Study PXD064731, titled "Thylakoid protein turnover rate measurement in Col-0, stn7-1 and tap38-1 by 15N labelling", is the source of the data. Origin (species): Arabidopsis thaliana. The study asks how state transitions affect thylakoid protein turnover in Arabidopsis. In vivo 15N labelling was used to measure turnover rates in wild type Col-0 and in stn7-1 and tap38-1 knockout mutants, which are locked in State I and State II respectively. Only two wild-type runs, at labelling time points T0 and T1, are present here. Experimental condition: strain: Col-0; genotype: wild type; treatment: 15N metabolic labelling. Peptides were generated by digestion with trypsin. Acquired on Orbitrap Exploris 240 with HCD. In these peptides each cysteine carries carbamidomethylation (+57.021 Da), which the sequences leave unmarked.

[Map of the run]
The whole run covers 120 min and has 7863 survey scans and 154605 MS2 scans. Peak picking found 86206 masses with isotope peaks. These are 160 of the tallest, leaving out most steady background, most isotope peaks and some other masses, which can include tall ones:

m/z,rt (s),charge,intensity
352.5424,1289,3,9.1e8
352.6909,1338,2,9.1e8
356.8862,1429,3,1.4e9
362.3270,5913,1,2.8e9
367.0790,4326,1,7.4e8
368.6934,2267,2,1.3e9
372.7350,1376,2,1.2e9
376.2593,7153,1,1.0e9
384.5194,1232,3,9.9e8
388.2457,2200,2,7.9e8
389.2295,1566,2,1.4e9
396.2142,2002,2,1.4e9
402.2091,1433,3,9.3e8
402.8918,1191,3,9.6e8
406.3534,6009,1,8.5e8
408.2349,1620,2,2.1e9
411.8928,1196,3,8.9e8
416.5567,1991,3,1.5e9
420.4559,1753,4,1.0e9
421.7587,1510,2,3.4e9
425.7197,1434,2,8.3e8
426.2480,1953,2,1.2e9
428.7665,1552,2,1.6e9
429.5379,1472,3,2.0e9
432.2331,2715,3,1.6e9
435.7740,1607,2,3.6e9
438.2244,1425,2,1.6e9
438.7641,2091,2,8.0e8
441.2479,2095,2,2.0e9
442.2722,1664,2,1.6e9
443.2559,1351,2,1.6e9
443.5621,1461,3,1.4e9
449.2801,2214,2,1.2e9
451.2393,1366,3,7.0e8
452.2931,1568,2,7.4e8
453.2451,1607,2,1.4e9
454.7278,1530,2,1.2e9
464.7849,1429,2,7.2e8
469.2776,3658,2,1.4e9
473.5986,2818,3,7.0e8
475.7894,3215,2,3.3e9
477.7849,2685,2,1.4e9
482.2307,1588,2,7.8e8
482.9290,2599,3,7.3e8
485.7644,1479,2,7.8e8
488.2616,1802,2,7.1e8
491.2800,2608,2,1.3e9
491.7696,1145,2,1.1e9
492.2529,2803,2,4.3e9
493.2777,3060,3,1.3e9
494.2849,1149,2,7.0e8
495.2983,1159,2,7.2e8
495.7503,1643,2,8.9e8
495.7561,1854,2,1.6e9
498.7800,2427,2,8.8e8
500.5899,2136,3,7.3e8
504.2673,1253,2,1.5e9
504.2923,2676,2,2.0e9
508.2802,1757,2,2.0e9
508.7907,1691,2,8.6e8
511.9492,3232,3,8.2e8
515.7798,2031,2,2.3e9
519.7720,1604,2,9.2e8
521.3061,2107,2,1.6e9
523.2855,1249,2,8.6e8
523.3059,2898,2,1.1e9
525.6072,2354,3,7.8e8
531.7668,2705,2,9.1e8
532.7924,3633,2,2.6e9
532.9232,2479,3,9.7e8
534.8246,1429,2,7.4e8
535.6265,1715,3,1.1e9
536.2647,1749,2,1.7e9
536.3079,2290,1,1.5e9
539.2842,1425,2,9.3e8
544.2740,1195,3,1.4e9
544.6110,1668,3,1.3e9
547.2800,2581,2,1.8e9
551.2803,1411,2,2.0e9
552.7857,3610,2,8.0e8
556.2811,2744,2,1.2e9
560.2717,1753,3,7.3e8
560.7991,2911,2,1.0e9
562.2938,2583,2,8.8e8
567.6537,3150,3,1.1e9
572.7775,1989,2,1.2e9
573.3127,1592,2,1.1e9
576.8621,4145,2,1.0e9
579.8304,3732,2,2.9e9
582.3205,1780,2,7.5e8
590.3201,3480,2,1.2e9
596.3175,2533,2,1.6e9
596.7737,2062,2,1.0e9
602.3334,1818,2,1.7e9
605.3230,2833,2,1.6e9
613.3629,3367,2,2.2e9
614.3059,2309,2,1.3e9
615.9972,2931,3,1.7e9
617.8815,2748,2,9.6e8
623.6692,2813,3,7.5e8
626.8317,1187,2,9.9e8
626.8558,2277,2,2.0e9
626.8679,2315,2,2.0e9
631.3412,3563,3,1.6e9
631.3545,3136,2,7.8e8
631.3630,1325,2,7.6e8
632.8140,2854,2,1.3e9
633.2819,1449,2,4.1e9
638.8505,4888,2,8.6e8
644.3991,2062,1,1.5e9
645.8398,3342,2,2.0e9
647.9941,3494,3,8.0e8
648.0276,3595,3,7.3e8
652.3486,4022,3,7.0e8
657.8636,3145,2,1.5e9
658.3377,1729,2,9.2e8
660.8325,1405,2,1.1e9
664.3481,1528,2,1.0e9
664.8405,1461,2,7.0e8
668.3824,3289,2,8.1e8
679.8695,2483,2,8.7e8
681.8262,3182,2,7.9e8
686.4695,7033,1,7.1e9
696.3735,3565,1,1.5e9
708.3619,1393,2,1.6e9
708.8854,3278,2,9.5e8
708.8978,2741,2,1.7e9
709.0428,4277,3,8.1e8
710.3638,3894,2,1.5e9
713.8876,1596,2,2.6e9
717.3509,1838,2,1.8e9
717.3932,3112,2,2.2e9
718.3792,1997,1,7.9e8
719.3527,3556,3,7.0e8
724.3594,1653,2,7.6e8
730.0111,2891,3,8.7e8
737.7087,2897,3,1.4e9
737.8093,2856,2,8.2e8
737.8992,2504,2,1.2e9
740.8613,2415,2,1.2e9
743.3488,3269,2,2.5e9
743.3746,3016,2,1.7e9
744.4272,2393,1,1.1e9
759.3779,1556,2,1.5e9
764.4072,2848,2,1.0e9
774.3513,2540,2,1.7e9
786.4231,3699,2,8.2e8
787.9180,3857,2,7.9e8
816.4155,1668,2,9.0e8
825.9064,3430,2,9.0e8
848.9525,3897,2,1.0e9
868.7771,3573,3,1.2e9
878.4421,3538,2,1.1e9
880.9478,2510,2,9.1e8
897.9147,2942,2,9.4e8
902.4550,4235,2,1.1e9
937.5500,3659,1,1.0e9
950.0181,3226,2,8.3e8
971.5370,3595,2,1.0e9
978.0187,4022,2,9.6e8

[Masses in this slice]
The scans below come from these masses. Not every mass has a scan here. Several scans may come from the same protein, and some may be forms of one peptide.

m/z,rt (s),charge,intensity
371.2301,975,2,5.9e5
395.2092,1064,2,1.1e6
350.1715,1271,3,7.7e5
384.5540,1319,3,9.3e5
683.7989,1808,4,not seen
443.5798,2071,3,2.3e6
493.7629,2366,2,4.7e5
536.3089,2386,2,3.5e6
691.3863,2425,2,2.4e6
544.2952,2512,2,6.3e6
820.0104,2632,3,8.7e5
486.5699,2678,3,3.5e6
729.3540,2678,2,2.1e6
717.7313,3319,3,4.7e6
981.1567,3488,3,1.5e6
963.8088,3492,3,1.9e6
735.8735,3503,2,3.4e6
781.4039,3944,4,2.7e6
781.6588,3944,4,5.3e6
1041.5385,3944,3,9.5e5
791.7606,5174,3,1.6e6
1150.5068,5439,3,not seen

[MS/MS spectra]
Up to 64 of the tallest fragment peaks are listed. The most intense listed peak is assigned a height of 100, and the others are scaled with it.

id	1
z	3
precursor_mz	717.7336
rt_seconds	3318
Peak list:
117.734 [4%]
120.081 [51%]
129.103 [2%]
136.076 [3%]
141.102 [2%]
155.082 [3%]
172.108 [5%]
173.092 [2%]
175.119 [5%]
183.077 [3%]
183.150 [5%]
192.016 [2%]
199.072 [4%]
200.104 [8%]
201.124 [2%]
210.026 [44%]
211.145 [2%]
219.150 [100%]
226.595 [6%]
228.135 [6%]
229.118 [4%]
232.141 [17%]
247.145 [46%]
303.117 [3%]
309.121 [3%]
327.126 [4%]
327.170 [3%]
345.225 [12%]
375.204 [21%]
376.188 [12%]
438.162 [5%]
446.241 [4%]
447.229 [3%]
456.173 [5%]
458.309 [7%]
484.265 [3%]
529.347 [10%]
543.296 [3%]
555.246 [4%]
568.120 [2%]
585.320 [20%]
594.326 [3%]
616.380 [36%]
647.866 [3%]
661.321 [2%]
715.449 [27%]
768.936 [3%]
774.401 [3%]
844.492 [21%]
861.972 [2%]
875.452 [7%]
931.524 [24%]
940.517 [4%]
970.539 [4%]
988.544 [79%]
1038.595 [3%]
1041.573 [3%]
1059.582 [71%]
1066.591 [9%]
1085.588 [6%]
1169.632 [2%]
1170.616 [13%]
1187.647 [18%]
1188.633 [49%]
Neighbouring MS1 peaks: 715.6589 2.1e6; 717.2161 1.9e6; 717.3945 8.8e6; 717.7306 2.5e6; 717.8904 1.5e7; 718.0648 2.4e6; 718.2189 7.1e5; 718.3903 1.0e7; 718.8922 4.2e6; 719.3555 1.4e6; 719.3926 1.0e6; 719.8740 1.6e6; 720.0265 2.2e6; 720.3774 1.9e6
Peak assignments:
129.103  y1-H2O
484.265  b9^2+
543.296  y9^2+
661.321  y5
768.936  y13^2+
774.401  y6
875.452  y7
931.524  y16-H2O^2+
940.517  y16^2+
988.544  y8
1038.595  a10
1066.591  b10
1085.588  y9
Suggested sequence: GDVTEIRVPVPLTLEQQEK
Match confidence: 0.90
Source protein: Ycf3-interacting protein 1, chloroplastic (Y3IP1, Q9LU01)
Probable co-eluting peptide: FVQAGSEVSALLGR, 2+, precursor 717.40. Ions: y1 175.119, y2 232.141, b2 247.145, y3 345.225, b3 375.204, b4 446.241, y4 458.309, y5 529.347, y6 616.380, y7 715.449, y8 844.492, y11 1059.582, y12 1187.647

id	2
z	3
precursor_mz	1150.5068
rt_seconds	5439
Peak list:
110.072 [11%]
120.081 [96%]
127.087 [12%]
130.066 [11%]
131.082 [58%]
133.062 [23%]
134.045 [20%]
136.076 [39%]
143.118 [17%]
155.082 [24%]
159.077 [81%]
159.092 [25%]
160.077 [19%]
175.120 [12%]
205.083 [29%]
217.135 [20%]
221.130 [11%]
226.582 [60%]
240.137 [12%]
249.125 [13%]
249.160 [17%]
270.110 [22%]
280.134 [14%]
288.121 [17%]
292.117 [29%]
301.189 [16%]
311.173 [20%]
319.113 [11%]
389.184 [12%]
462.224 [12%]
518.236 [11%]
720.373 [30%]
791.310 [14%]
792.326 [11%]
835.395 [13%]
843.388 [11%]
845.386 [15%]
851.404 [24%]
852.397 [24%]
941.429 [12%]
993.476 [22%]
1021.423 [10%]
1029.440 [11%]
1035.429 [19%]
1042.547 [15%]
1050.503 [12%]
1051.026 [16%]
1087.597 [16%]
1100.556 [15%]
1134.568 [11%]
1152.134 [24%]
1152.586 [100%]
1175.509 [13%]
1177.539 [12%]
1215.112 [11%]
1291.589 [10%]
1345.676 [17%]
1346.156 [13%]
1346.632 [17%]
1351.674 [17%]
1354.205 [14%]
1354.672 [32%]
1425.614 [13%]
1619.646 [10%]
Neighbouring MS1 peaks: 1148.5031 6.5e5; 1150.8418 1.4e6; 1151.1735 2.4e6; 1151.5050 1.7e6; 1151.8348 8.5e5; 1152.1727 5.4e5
Peak assignments: -
Suggested sequence: not identified

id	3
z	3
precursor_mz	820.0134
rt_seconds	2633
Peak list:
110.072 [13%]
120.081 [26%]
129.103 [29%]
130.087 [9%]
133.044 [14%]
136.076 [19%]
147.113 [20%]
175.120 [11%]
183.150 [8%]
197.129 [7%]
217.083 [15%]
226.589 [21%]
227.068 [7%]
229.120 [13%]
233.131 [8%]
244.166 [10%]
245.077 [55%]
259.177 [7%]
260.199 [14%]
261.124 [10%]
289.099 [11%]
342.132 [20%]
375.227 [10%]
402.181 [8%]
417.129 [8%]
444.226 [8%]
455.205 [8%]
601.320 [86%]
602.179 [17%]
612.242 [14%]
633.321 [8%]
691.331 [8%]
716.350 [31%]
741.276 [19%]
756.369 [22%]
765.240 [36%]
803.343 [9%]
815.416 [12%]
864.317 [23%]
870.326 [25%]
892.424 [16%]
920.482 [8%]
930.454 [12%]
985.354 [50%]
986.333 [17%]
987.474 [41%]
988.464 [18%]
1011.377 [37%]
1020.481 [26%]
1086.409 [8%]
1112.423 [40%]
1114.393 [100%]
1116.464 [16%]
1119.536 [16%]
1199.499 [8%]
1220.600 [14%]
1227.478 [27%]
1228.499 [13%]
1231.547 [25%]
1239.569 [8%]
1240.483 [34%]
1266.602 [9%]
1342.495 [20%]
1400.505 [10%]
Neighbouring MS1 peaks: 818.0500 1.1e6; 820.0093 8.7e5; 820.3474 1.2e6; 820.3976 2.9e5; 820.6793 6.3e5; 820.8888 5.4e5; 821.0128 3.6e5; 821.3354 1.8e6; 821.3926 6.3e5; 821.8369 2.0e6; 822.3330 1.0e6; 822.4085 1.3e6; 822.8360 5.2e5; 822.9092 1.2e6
Peak assignments:
129.103  y1-H2O
130.087  y1-NH3
147.113  y1
217.083  internal DE-CO
227.068  internal DE-H2O
229.120  internal ID
245.077  internal DE
260.199  y2
342.132  internal DPE
375.227  y3
417.129  internal DEGD
601.320  y5
612.242  b5
716.350  y6
741.276  b6
815.416  y7
870.326  b7
930.454  y8
985.354  b8
987.474  y9
1114.393  b9
1227.478  b10
1231.547  y11
1342.495  b11
Suggested sequence: (pyro)-QNRDDEEDEIDEGDVDPEDLK
Match confidence: 0.99
Source protein: Ycf3-interacting protein 1, chloroplastic (Y3IP1, Q9LU01)

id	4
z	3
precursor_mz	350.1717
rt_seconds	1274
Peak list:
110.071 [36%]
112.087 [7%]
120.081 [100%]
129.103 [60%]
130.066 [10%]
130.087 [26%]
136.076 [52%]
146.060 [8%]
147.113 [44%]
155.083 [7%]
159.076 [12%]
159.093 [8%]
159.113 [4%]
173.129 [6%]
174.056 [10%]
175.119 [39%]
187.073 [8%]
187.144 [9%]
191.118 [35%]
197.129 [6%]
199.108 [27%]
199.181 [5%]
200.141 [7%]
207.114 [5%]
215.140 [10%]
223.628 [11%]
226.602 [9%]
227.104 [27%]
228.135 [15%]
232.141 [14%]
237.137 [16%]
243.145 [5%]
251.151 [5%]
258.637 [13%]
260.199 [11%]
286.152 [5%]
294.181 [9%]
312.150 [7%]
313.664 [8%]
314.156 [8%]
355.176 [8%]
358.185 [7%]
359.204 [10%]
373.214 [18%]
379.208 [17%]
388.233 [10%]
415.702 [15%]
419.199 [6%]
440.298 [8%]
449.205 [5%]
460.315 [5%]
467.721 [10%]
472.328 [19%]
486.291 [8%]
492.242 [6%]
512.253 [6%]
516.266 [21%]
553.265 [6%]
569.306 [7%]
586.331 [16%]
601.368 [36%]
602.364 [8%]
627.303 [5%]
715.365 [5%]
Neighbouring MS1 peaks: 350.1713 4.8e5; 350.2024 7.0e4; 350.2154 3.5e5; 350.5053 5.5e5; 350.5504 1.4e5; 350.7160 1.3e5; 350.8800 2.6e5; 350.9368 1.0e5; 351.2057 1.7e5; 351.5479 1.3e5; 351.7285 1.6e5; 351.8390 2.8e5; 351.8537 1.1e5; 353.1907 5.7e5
Peak assignments:
110.071  immonium H
112.087  immonium R-NH3
120.081  immonium F
175.119  y1
191.118  a2
232.141  y2
258.637  y4^2+
314.156  y5-NH3^2+
358.185  y6^2+
379.208  y3
415.702  y7^2+
516.266  y4
627.303  y5-NH3
715.365  y6
Suggested sequence: AFDAQHFGR
Match confidence: 0.99
Source protein: hypothetical protein (AT9943_LOCUS8886, A0A7G2EIF1)

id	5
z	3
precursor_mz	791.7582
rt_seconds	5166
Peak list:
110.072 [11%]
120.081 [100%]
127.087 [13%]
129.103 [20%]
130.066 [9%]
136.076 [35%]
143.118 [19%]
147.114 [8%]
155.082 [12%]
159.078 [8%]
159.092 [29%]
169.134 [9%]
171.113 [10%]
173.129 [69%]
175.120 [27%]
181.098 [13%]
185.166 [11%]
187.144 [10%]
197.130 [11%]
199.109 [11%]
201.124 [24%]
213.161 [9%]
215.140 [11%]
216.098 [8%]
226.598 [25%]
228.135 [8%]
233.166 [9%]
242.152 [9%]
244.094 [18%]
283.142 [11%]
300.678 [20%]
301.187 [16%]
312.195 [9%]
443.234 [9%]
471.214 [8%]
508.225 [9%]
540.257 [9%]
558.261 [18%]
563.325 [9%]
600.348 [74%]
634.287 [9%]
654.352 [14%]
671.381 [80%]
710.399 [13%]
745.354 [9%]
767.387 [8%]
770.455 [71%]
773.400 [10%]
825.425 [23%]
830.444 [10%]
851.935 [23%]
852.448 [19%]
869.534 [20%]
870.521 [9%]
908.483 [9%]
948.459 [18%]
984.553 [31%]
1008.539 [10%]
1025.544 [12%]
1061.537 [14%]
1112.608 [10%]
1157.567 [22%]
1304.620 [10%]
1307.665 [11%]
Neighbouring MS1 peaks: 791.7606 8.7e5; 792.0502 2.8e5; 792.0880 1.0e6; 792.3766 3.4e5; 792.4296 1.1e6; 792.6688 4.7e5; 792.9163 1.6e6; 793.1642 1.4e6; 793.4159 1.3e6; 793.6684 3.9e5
Peak assignments:
136.076  immonium Y
173.129  a2
175.120  y1
201.124  b2
300.678  y5^2+
312.195  internal IPT
443.234  internal PTIM
558.261  internal PTIMD
600.348  y5
671.381  y6
770.455  y7
984.553  y9
1112.608  y10
Suggested sequence: SIPTIMDIYNLQDVVAPSQLR
Match confidence: 0.90
Source protein: NADH dehydrogenase [ubiquinone] 1 alpha subcomplex subunit 6 (At3g12260, Q9LHI0)

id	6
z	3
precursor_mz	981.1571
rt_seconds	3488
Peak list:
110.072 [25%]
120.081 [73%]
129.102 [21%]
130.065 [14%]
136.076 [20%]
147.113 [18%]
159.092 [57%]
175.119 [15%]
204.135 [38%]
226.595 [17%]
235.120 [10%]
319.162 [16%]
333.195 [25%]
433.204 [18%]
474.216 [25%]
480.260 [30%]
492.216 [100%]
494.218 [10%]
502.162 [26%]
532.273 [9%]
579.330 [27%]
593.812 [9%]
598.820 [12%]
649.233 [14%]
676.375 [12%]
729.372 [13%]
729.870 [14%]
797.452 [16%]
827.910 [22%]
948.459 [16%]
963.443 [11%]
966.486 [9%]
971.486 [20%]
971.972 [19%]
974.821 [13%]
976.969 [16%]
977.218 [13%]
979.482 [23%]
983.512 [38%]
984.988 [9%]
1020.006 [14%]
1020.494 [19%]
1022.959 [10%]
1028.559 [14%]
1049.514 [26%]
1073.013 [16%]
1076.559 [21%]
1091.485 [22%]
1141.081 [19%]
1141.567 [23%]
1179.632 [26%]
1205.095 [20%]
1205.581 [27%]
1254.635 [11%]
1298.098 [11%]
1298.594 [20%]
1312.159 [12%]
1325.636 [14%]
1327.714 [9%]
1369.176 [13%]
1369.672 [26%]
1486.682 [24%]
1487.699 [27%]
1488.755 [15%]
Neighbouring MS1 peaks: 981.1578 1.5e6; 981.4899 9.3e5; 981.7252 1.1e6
Peak assignments:
129.102  y1-H2O
147.113  y1
204.135  y2
319.162  y3
433.204  y4
532.273  y5
797.452  b7
827.910  b15^2+
966.486  b9-NH3
974.821  precursor-H2O^3+
979.482  y18^2+
983.512  b9
1020.006  b19^2+
1076.559  b20^2+
1141.081  b21^2+
1205.095  b22^2+
1254.635  b23^2+
1369.176  b25^2+
1369.672  b25^2+ isotope
Suggested sequence: RLLGIEDADTPSRDDLAEALEQVNDGK selected as M+1
Match confidence: 0.90
Source protein: Ycf3-interacting protein 1, chloroplastic (Y3IP1, Q9LU01)

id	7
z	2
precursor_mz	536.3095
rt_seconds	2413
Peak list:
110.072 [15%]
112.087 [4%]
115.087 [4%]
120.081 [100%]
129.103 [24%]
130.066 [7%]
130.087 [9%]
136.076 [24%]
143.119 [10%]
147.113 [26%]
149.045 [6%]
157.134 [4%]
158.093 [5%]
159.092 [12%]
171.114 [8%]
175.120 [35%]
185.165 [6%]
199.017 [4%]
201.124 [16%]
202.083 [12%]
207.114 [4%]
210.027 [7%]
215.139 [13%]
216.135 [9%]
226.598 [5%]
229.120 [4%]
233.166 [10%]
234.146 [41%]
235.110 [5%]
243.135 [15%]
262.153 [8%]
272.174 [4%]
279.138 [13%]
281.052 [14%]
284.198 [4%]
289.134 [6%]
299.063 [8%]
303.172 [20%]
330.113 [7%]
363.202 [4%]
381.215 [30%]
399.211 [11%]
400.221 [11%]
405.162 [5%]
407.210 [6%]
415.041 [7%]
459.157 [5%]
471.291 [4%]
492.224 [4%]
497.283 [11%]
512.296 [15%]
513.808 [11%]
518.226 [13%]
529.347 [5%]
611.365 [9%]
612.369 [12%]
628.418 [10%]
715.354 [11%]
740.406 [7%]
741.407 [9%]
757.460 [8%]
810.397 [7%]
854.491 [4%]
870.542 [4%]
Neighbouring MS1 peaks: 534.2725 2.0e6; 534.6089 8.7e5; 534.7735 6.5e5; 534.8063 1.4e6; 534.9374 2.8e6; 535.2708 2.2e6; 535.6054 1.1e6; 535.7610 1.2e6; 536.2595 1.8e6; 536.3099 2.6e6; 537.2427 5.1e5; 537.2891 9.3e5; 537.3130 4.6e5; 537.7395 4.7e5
Peak assignments:
112.087  immonium R-NH3
158.093  y1-NH3
175.120  y1
202.083  b2
529.347  y4
628.418  y5
757.460  y6
870.542  y7
Suggested sequence: SNLEVLLQR
Match confidence: 0.90
Source protein: Vacuolar protein sorting-associated protein 51 homolog (VPS51, Q0WQ75)

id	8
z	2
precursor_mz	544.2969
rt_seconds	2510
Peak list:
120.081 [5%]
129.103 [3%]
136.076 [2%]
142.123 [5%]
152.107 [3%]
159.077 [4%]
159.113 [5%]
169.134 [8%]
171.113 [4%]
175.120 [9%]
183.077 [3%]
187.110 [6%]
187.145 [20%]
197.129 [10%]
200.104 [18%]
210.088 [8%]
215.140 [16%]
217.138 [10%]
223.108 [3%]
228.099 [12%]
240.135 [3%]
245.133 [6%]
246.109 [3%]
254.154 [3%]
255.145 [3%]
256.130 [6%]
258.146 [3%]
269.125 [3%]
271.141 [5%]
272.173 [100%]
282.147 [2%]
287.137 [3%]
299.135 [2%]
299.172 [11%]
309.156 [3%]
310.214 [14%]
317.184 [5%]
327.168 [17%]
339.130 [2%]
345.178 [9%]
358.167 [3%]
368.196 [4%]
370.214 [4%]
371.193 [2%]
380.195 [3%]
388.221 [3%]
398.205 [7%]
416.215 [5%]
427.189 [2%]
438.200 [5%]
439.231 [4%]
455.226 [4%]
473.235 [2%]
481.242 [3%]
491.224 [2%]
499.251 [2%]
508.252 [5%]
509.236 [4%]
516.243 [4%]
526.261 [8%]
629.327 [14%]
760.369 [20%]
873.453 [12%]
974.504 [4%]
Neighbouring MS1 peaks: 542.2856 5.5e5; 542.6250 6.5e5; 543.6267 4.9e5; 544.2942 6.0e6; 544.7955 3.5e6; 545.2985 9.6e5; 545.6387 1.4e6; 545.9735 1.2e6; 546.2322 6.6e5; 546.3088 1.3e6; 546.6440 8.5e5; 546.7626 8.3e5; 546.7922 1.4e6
Peak assignments:
175.120  y1
187.145  a2
197.129  b2-H2O
215.140  b2
217.138  internal IM-CO
245.133  internal IM
255.145  y2-NH3
272.173  y2
310.214  b3-H2O
516.243  y4
629.327  y5
760.369  y6
873.453  y7
974.504  y8
Suggested sequence: LTIMIEDPR
Match confidence: 0.99
Source protein: Ycf3-interacting protein 1, chloroplastic (Y3IP1, Q9LU01)

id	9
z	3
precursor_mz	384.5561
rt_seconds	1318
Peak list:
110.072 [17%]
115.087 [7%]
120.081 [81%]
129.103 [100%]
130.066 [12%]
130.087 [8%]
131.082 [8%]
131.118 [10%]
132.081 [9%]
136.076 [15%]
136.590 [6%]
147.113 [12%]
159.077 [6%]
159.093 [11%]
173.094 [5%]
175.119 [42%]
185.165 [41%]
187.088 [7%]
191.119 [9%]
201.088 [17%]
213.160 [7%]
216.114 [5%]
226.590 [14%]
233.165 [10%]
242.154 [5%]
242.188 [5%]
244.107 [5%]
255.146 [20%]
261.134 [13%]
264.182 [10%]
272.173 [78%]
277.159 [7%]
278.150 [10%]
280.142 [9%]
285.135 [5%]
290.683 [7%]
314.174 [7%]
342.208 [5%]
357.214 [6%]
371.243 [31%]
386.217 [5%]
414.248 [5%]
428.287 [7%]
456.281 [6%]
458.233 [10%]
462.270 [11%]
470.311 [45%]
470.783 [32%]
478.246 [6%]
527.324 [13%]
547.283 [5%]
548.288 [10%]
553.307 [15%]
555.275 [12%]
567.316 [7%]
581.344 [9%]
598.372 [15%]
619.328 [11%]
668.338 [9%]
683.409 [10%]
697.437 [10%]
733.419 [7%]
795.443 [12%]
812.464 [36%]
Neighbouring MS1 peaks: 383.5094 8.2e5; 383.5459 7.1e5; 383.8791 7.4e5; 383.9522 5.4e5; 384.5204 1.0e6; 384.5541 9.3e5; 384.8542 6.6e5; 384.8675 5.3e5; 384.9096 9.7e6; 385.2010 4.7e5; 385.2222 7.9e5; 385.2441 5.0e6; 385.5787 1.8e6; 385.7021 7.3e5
Peak assignments:
120.081  immonium F
175.119  y1
233.165  a2
733.419  y6
Suggested sequence: FISATDTIKR
Match confidence: 0.50
Close rivals: VLERVYGTSK - 0.05
Source protein: Vacuolar protein sorting-associated protein 51 homolog (VPS51, Q0WQ75), if the peptide is right
Probable co-eluting peptide: VIKDVQVVPR, 3+, precursor 384.91. Ions: b2 213.160, y2 272.173, y3 371.243, b4 456.281, y4 470.311, b6 683.409, y6 697.437, y7 812.464

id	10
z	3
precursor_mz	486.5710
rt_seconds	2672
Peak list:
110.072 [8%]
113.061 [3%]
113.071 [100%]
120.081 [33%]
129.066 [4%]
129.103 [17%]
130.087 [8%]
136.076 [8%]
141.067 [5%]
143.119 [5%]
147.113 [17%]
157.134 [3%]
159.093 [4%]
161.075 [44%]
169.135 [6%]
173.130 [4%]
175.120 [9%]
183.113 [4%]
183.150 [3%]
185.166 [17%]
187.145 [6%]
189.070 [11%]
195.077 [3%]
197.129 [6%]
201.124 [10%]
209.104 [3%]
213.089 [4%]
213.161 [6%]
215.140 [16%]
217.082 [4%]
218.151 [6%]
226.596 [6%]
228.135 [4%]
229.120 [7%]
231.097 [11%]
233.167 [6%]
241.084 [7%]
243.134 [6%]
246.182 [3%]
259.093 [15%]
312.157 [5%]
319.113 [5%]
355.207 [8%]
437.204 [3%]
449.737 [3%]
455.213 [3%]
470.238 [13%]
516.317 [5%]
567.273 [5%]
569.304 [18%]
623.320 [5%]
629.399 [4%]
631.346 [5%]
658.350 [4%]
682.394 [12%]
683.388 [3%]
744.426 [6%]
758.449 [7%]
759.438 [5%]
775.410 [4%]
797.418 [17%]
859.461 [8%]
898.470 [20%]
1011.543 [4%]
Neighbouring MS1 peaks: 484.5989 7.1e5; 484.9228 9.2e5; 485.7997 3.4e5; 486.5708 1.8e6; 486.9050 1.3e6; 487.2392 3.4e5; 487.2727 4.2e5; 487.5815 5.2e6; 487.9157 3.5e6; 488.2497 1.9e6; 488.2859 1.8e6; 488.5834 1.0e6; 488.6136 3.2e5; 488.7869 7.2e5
Peak assignments:
110.072  immonium H
129.103  y1-H2O
130.087  y1-NH3
147.113  y1
161.075  a2
189.070  b2
201.124  y2-NH3
218.151  y2
355.207  y3
449.737  y8^2+
470.238  y4
569.304  y5
682.394  y6
797.418  y7
898.470  y8
1011.543  y9
Suggested sequence: GMEELTDIVDHAK
Match confidence: 0.99
Source protein: NADH dehydrogenase [ubiquinone] 1 alpha subcomplex subunit 6 (At3g12260, Q9LHI0)

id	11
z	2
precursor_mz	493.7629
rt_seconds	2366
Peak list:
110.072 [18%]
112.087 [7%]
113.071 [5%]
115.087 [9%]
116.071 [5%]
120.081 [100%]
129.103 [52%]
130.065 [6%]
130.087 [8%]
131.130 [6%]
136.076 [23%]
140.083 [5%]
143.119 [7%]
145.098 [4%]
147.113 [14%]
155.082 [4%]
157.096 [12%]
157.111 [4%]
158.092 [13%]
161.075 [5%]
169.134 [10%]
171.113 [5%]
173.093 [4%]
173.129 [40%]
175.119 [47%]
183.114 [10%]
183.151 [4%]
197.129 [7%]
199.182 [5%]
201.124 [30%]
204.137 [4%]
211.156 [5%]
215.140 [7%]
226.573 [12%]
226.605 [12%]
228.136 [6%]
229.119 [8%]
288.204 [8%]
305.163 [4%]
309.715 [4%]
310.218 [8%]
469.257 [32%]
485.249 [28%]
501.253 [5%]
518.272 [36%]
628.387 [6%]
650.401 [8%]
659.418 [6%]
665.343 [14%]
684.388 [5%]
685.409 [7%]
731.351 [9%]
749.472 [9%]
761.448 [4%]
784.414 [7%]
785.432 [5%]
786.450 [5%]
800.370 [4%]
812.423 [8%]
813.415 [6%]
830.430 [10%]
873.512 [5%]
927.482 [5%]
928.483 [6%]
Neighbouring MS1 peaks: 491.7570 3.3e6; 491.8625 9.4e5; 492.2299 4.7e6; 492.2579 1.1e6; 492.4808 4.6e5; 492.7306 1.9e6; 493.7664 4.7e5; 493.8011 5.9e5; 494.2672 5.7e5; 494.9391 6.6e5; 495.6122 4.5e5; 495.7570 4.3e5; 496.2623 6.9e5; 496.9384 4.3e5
Peak assignments:
112.087  immonium R-NH3
120.081  immonium F
158.092  y1-NH3
175.119  y1
305.163  y2-NH3
469.257  y3
485.249  precursor-NH3^2+
501.253  b4-NH3
518.272  b4
665.343  b5
731.351  y5
784.414  a6
812.423  b6
830.430  y6
Suggested sequence: RVFDFFR
Match confidence: 0.99
Source protein: NADH dehydrogenase [ubiquinone] 1 alpha subcomplex subunit 6 (At3g12260, Q9LHI0)

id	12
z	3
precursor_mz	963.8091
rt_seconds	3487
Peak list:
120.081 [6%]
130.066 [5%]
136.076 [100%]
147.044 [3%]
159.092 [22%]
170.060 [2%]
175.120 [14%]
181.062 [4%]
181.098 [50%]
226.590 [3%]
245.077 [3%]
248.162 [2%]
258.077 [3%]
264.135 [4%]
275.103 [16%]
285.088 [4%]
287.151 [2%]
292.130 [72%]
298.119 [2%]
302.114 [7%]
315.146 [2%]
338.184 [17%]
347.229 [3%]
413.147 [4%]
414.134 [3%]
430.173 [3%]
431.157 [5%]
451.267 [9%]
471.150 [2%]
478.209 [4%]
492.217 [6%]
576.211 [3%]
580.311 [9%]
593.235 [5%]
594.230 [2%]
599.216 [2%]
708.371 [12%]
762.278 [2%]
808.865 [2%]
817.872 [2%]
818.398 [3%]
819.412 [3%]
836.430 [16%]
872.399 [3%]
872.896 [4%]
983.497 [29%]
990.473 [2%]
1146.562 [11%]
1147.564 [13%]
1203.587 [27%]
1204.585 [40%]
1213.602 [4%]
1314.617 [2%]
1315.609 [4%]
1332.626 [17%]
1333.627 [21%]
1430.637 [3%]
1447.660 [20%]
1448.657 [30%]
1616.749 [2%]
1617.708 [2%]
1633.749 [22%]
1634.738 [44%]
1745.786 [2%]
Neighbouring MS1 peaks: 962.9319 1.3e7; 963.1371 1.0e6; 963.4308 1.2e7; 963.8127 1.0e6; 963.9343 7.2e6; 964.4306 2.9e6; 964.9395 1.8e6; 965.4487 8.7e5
Peak assignments:
159.092  immonium W
248.162  y2
347.229  y3
990.473  y9
1204.585  y11
1213.602  b11
Suggested sequence: RLNVEWDSAAAIEEVDVDDEQGVVTK selected as M+2
Match confidence: 0.40
Source protein: Ycf3-interacting protein 1, chloroplastic (Y3IP1, Q9LU01), if the peptide is right

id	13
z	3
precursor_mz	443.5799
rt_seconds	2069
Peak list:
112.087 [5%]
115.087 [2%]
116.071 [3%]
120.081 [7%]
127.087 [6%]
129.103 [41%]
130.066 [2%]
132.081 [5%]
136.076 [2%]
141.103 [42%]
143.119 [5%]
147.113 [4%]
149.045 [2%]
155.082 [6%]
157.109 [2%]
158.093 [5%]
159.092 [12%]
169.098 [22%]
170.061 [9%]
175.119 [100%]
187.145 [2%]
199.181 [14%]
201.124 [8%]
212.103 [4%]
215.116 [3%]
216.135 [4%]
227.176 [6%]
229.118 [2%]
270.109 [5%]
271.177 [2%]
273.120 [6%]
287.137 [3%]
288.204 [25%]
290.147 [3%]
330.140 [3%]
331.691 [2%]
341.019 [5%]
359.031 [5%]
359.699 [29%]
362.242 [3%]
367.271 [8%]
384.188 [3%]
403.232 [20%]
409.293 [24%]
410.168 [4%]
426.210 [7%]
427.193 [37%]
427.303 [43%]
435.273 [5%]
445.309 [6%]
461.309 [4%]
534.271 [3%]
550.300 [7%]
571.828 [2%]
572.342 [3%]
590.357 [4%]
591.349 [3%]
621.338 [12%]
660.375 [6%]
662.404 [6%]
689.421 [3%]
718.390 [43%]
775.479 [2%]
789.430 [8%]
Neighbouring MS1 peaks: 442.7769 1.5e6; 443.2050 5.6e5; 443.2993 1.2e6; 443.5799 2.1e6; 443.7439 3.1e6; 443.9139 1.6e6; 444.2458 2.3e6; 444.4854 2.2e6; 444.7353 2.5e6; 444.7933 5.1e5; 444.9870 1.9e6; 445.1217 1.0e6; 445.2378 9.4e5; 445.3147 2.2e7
Peak assignments:
129.103  y1-H2O
147.113  y1
159.092  immonium W
362.242  y3
461.309  y4
571.828  y10^2+
572.342  y5-H2O
590.357  y5
689.421  y6
Suggested sequence: WPNLEVEVSKK
Match confidence: 0.90
Source protein: Ycf3-interacting protein 1, chloroplastic (Y3IP1, Q9LU01)

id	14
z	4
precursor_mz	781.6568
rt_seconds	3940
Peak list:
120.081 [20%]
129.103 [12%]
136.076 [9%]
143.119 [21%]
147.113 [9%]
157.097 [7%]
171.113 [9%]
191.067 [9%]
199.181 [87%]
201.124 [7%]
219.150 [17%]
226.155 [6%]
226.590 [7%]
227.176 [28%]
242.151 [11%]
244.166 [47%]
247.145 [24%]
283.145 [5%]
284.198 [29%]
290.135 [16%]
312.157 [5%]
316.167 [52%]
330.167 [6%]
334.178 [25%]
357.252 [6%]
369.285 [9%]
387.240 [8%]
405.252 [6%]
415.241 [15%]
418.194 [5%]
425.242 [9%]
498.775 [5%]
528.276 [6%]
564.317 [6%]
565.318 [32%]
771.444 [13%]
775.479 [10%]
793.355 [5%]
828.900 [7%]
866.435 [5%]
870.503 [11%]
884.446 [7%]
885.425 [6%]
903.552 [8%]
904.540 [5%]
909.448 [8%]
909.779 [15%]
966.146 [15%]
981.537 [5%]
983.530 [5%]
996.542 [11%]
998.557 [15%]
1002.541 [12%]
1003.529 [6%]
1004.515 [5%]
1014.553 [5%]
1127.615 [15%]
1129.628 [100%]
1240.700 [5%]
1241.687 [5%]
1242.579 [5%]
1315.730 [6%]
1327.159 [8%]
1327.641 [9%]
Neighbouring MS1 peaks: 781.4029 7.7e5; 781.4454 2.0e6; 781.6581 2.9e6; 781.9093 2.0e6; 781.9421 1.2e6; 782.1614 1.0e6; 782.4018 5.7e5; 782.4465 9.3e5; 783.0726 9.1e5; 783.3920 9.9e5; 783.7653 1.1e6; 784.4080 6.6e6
Peak assignments:
129.103  y1-H2O
147.113  y1
199.181  a2
226.155  y2-H2O
227.176  b2
244.166  y2
284.198  b3
357.252  y3
564.317  y10^2+
771.444  y7
866.435  y24^3+
870.503  y8
909.448  y25^3+
909.779  y25^3+ isotope
966.146  y27^3+
981.537  y9-NH3
998.557  y9
1127.615  y10
1240.700  y11
Suggested sequence: LLGIEDADTPSRDDLAEALEQVNDGKIPK selected as M+1
Match confidence: 0.90
Source protein: Ycf3-interacting protein 1, chloroplastic (Y3IP1, Q9LU01)

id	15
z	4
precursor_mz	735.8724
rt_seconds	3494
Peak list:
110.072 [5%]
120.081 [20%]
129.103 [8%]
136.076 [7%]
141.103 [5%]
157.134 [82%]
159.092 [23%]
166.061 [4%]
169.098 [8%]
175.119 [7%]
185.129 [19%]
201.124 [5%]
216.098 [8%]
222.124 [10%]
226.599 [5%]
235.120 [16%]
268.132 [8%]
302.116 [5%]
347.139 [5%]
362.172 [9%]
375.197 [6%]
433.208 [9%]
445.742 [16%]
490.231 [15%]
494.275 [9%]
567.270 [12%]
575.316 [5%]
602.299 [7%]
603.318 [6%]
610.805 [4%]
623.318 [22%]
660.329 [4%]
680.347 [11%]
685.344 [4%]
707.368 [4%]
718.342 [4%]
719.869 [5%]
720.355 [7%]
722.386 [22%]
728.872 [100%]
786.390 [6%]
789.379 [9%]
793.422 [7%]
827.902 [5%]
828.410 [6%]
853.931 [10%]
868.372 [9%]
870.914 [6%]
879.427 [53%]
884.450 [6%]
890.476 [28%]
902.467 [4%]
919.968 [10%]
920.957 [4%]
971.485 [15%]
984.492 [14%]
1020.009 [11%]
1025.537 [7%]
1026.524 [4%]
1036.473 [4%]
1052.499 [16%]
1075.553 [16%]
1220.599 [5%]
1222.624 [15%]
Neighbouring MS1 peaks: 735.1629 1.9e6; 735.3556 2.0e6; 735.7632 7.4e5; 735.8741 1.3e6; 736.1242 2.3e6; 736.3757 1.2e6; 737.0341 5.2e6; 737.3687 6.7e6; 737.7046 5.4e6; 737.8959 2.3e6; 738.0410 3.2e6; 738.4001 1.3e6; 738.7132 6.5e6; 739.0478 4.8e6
Peak assignments:
129.103  y1-H2O
433.208  y4
660.329  y6
680.347  b19^3+
789.379  y7
827.902  b15^2+
828.410  y15-NH3^2+
884.450  b16^2+
902.467  y8
919.968  b17^2+
984.492  b18^2+
1020.009  b19^2+
Suggested sequence: RLLGIEDADTPSRDDLAEALEQVNDGK
Match confidence: 0.90
Source protein: Ycf3-interacting protein 1, chloroplastic (Y3IP1, Q9LU01)

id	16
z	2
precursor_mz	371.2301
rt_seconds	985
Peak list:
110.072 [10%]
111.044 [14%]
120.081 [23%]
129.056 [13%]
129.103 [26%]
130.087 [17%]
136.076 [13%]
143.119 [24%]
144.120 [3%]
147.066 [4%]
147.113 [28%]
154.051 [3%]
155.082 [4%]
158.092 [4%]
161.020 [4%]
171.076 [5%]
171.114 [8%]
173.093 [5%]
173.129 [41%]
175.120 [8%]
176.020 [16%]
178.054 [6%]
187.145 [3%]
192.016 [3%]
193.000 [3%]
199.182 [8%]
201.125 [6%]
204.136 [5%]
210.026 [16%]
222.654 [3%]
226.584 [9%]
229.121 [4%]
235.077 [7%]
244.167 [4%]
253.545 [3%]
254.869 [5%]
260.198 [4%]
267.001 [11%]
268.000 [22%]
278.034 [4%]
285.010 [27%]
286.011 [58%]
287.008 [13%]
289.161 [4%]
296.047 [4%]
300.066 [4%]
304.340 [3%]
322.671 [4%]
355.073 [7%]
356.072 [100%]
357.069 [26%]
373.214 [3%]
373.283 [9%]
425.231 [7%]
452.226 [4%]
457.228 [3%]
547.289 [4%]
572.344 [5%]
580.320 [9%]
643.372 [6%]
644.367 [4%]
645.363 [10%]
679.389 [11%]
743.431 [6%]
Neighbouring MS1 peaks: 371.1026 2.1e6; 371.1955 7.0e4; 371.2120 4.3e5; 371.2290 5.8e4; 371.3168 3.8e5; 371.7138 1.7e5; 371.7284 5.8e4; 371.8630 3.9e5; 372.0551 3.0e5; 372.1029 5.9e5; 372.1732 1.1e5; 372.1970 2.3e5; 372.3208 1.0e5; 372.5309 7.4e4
Peak assignments: -
Suggested sequence: unidentified

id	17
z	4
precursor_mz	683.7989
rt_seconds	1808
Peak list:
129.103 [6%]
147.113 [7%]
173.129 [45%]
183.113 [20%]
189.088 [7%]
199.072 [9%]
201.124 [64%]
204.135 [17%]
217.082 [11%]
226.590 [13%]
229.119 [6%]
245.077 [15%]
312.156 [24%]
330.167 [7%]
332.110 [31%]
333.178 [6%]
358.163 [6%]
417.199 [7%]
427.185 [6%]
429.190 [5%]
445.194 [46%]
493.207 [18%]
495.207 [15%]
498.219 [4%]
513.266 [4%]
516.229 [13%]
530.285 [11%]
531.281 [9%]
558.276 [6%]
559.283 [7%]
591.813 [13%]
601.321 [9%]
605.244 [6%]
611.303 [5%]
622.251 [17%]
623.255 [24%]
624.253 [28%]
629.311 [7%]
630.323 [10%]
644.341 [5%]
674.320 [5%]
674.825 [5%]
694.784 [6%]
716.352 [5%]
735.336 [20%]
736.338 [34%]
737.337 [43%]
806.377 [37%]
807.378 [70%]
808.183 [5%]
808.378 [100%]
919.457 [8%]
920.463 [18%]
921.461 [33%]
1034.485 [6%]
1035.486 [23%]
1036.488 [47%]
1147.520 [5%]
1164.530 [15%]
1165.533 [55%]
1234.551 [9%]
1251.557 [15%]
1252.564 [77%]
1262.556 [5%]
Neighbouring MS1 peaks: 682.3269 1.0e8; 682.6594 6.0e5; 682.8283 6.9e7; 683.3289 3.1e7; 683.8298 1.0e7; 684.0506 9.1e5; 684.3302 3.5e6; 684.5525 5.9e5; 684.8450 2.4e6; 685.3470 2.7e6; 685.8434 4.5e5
Relative to scan 3, the neutral mass is about 274.15 Da heavier. Recurring here: scan 3's y1, y5 and y6.
Peak assignments:
129.103  y1-H2O
147.113  y1
601.321  y5
694.784  b11^2+
716.352  y6
737.337  y13^2+
Suggested sequence: EKQNRDDEEDEIDEGDVDPEDLK
Match confidence: 0.60
Source protein: Ycf3-interacting protein 1, chloroplastic (Y3IP1, Q9LU01), if the peptide is right

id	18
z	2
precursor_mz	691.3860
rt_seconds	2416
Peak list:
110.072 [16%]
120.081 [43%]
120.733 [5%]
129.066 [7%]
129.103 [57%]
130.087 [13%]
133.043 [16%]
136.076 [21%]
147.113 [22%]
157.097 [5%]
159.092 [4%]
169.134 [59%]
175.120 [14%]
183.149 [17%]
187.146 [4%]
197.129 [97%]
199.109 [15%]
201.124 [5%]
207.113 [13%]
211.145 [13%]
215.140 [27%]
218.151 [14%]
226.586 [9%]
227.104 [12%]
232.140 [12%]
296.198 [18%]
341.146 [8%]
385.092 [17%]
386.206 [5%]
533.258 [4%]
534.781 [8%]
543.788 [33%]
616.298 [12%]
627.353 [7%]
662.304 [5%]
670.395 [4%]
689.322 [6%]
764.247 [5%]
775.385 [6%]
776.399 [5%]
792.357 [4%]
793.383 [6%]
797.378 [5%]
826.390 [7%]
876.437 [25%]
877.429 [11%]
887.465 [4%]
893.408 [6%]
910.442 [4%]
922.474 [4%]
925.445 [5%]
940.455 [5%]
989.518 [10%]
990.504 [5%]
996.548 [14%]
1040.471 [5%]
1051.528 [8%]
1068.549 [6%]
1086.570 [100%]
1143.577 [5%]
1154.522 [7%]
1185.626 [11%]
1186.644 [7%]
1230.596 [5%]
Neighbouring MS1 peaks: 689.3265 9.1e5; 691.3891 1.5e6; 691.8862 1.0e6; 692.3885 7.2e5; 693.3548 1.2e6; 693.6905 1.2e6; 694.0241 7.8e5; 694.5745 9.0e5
Peak assignments:
129.103  y1-H2O
130.087  y1-NH3
147.113  y1
169.134  a2
183.149  internal PL-CO
187.146  internal LT-CO
197.129  b2
211.145  internal PL
215.140  internal LT
296.198  b3
386.206  y3-H2O
533.258  y4
534.781  y9-H2O^2+
543.788  y9^2+
662.304  y5
775.385  y6
876.437  y7
989.518  y8
1086.570  y9
Suggested sequence: VPVPLTLEQ(deam)QEK
Match confidence: 0.80
Close rivals: VPVPLTLEQQ(deam)EK - 0.15
Source protein: Ycf3-interacting protein 1, chloroplastic (Y3IP1, Q9LU01)

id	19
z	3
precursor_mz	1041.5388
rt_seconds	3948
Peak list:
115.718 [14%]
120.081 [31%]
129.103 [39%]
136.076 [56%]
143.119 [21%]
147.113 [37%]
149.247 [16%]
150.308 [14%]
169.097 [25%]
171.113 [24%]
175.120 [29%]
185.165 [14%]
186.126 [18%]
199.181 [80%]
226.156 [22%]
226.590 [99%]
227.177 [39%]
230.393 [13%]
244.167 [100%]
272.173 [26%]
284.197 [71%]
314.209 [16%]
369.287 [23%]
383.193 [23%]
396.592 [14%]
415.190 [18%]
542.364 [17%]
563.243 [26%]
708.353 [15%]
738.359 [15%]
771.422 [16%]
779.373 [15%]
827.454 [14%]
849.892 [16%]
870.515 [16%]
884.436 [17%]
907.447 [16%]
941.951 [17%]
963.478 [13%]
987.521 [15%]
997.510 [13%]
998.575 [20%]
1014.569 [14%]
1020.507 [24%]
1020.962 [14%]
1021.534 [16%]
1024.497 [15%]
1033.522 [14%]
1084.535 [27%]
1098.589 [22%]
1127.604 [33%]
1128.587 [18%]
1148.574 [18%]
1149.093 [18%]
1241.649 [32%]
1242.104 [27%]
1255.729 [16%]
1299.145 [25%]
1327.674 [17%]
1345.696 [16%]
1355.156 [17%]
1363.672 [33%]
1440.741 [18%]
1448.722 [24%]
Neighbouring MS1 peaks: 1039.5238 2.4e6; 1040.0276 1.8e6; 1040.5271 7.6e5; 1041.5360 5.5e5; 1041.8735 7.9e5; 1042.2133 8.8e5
Peak assignments:
129.103  y1-H2O
147.113  y1
199.181  a2
226.156  y2-H2O
227.177  b2
244.167  y2
284.197  b3
542.364  y5
771.422  y7
870.515  y8
941.951  b18^2+
997.510  y18-NH3^2+
998.575  y9
1127.604  y10
1148.574  y21^2+
1241.649  y23^2+
1299.145  y24^2+
1355.156  y25-NH3^2+
1363.672  y25^2+
1440.741  y13
1448.722  y27^2+
Suggested sequence: LLGIEDADTPSRDDLAEALEQVNDGKIPK
Match confidence: 0.99
Source protein: Ycf3-interacting protein 1, chloroplastic (Y3IP1, Q9LU01)

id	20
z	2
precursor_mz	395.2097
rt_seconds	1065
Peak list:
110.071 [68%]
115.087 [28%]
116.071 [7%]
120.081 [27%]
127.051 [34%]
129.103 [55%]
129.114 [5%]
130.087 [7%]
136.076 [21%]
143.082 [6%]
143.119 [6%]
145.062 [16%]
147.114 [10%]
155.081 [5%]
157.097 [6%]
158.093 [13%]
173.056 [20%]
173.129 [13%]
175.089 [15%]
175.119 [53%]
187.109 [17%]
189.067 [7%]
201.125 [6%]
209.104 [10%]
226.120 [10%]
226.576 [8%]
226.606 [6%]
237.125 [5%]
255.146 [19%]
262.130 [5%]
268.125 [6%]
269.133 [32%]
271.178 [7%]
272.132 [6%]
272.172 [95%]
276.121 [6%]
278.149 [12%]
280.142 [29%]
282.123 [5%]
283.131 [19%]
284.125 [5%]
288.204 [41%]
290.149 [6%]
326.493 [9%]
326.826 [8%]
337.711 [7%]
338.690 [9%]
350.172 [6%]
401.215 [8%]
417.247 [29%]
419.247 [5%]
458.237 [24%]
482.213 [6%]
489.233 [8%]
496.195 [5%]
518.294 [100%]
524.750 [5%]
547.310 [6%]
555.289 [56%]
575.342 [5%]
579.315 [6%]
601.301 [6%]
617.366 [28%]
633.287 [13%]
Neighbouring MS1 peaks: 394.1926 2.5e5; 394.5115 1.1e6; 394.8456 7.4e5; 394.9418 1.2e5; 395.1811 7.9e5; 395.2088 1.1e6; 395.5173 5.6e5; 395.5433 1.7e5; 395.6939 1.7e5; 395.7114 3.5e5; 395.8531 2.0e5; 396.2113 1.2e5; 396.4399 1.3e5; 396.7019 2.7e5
Peak assignments:
129.114  immonium R
145.062  a2
158.093  y1-NH3
173.056  b2
175.119  y1
271.178  y2-NH3
288.204  y2
417.247  y3
518.294  y4
617.366  y5
Suggested sequence: GDVTEIR
Match confidence: 0.95
Source protein: Ycf3-interacting protein 1, chloroplastic (Y3IP1, Q9LU01)

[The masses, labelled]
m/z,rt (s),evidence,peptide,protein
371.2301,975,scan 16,unassigned,-
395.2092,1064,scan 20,GDVTEIR,Y3IP1
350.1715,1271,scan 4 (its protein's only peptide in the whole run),AFDAQHFGR,hypothetical protein (A0A7G2EIF1) (rests on one peptide)
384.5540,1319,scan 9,FISATDTIKR (uncertain),"VPS51, if the peptide is right"
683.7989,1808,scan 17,EKQNRDDEEDEIDEGDVDPEDLK (uncertain),"Y3IP1, if the peptide is right"
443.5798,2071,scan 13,WPNLEVEVSKK,Y3IP1
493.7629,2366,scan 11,RVFDFFR,At3g12260
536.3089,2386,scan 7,SNLEVLLQR,VPS51
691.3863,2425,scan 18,VPVPLTLEQ(deam)QEK (site uncertain),Y3IP1
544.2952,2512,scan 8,LTIMIEDPR,Y3IP1
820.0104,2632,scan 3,(pyro)-QNRDDEEDEIDEGDVDPEDLK,Y3IP1
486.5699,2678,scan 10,GMEELTDIVDHAK,At3g12260
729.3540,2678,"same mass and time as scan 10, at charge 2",GMEELTDIVDHAK,At3g12260
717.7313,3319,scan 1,GDVTEIRVPVPLTLEQQEK,Y3IP1
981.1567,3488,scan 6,RLLGIEDADTPSRDDLAEALEQVNDGK selected as M+1,Y3IP1
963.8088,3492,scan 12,RLNVEWDSAAAIEEVDVDDEQGVVTK selected as M+2 (only a guess),"Y3IP1, if the peptide is right"
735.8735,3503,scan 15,RLLGIEDADTPSRDDLAEALEQVNDGK,Y3IP1
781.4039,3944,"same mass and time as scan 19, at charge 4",LLGIEDADTPSRDDLAEALEQVNDGKIPK,Y3IP1
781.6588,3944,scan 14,LLGIEDADTPSRDDLAEALEQVNDGKIPK selected as M+1,Y3IP1
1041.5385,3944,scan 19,LLGIEDADTPSRDDLAEALEQVNDGKIPK,Y3IP1
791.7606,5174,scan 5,SIPTIMDIYNLQDVVAPSQLR,At3g12260
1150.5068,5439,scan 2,unassigned,-

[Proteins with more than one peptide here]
- Scans 1, 3, 6, 8, 13, 14, 15, 18, 19 and 20: 8 peptides of Ycf3-interacting protein 1, chloroplastic (Y3IP1, Q9LU01). These scans cover residues 67-85, 88-108, 133-141, 147-176 and 191-201 of its 280 residues. Scans 12 and 17 may belong here too.
- Scans 5, 10 and 11: 3 peptides of NADH dehydrogenase [ubiquinone] 1 alpha subcomplex subunit 6 (At3g12260, Q9LHI0). These scans cover residues 25-31, 36-56 and 82-94 of its 133 residues.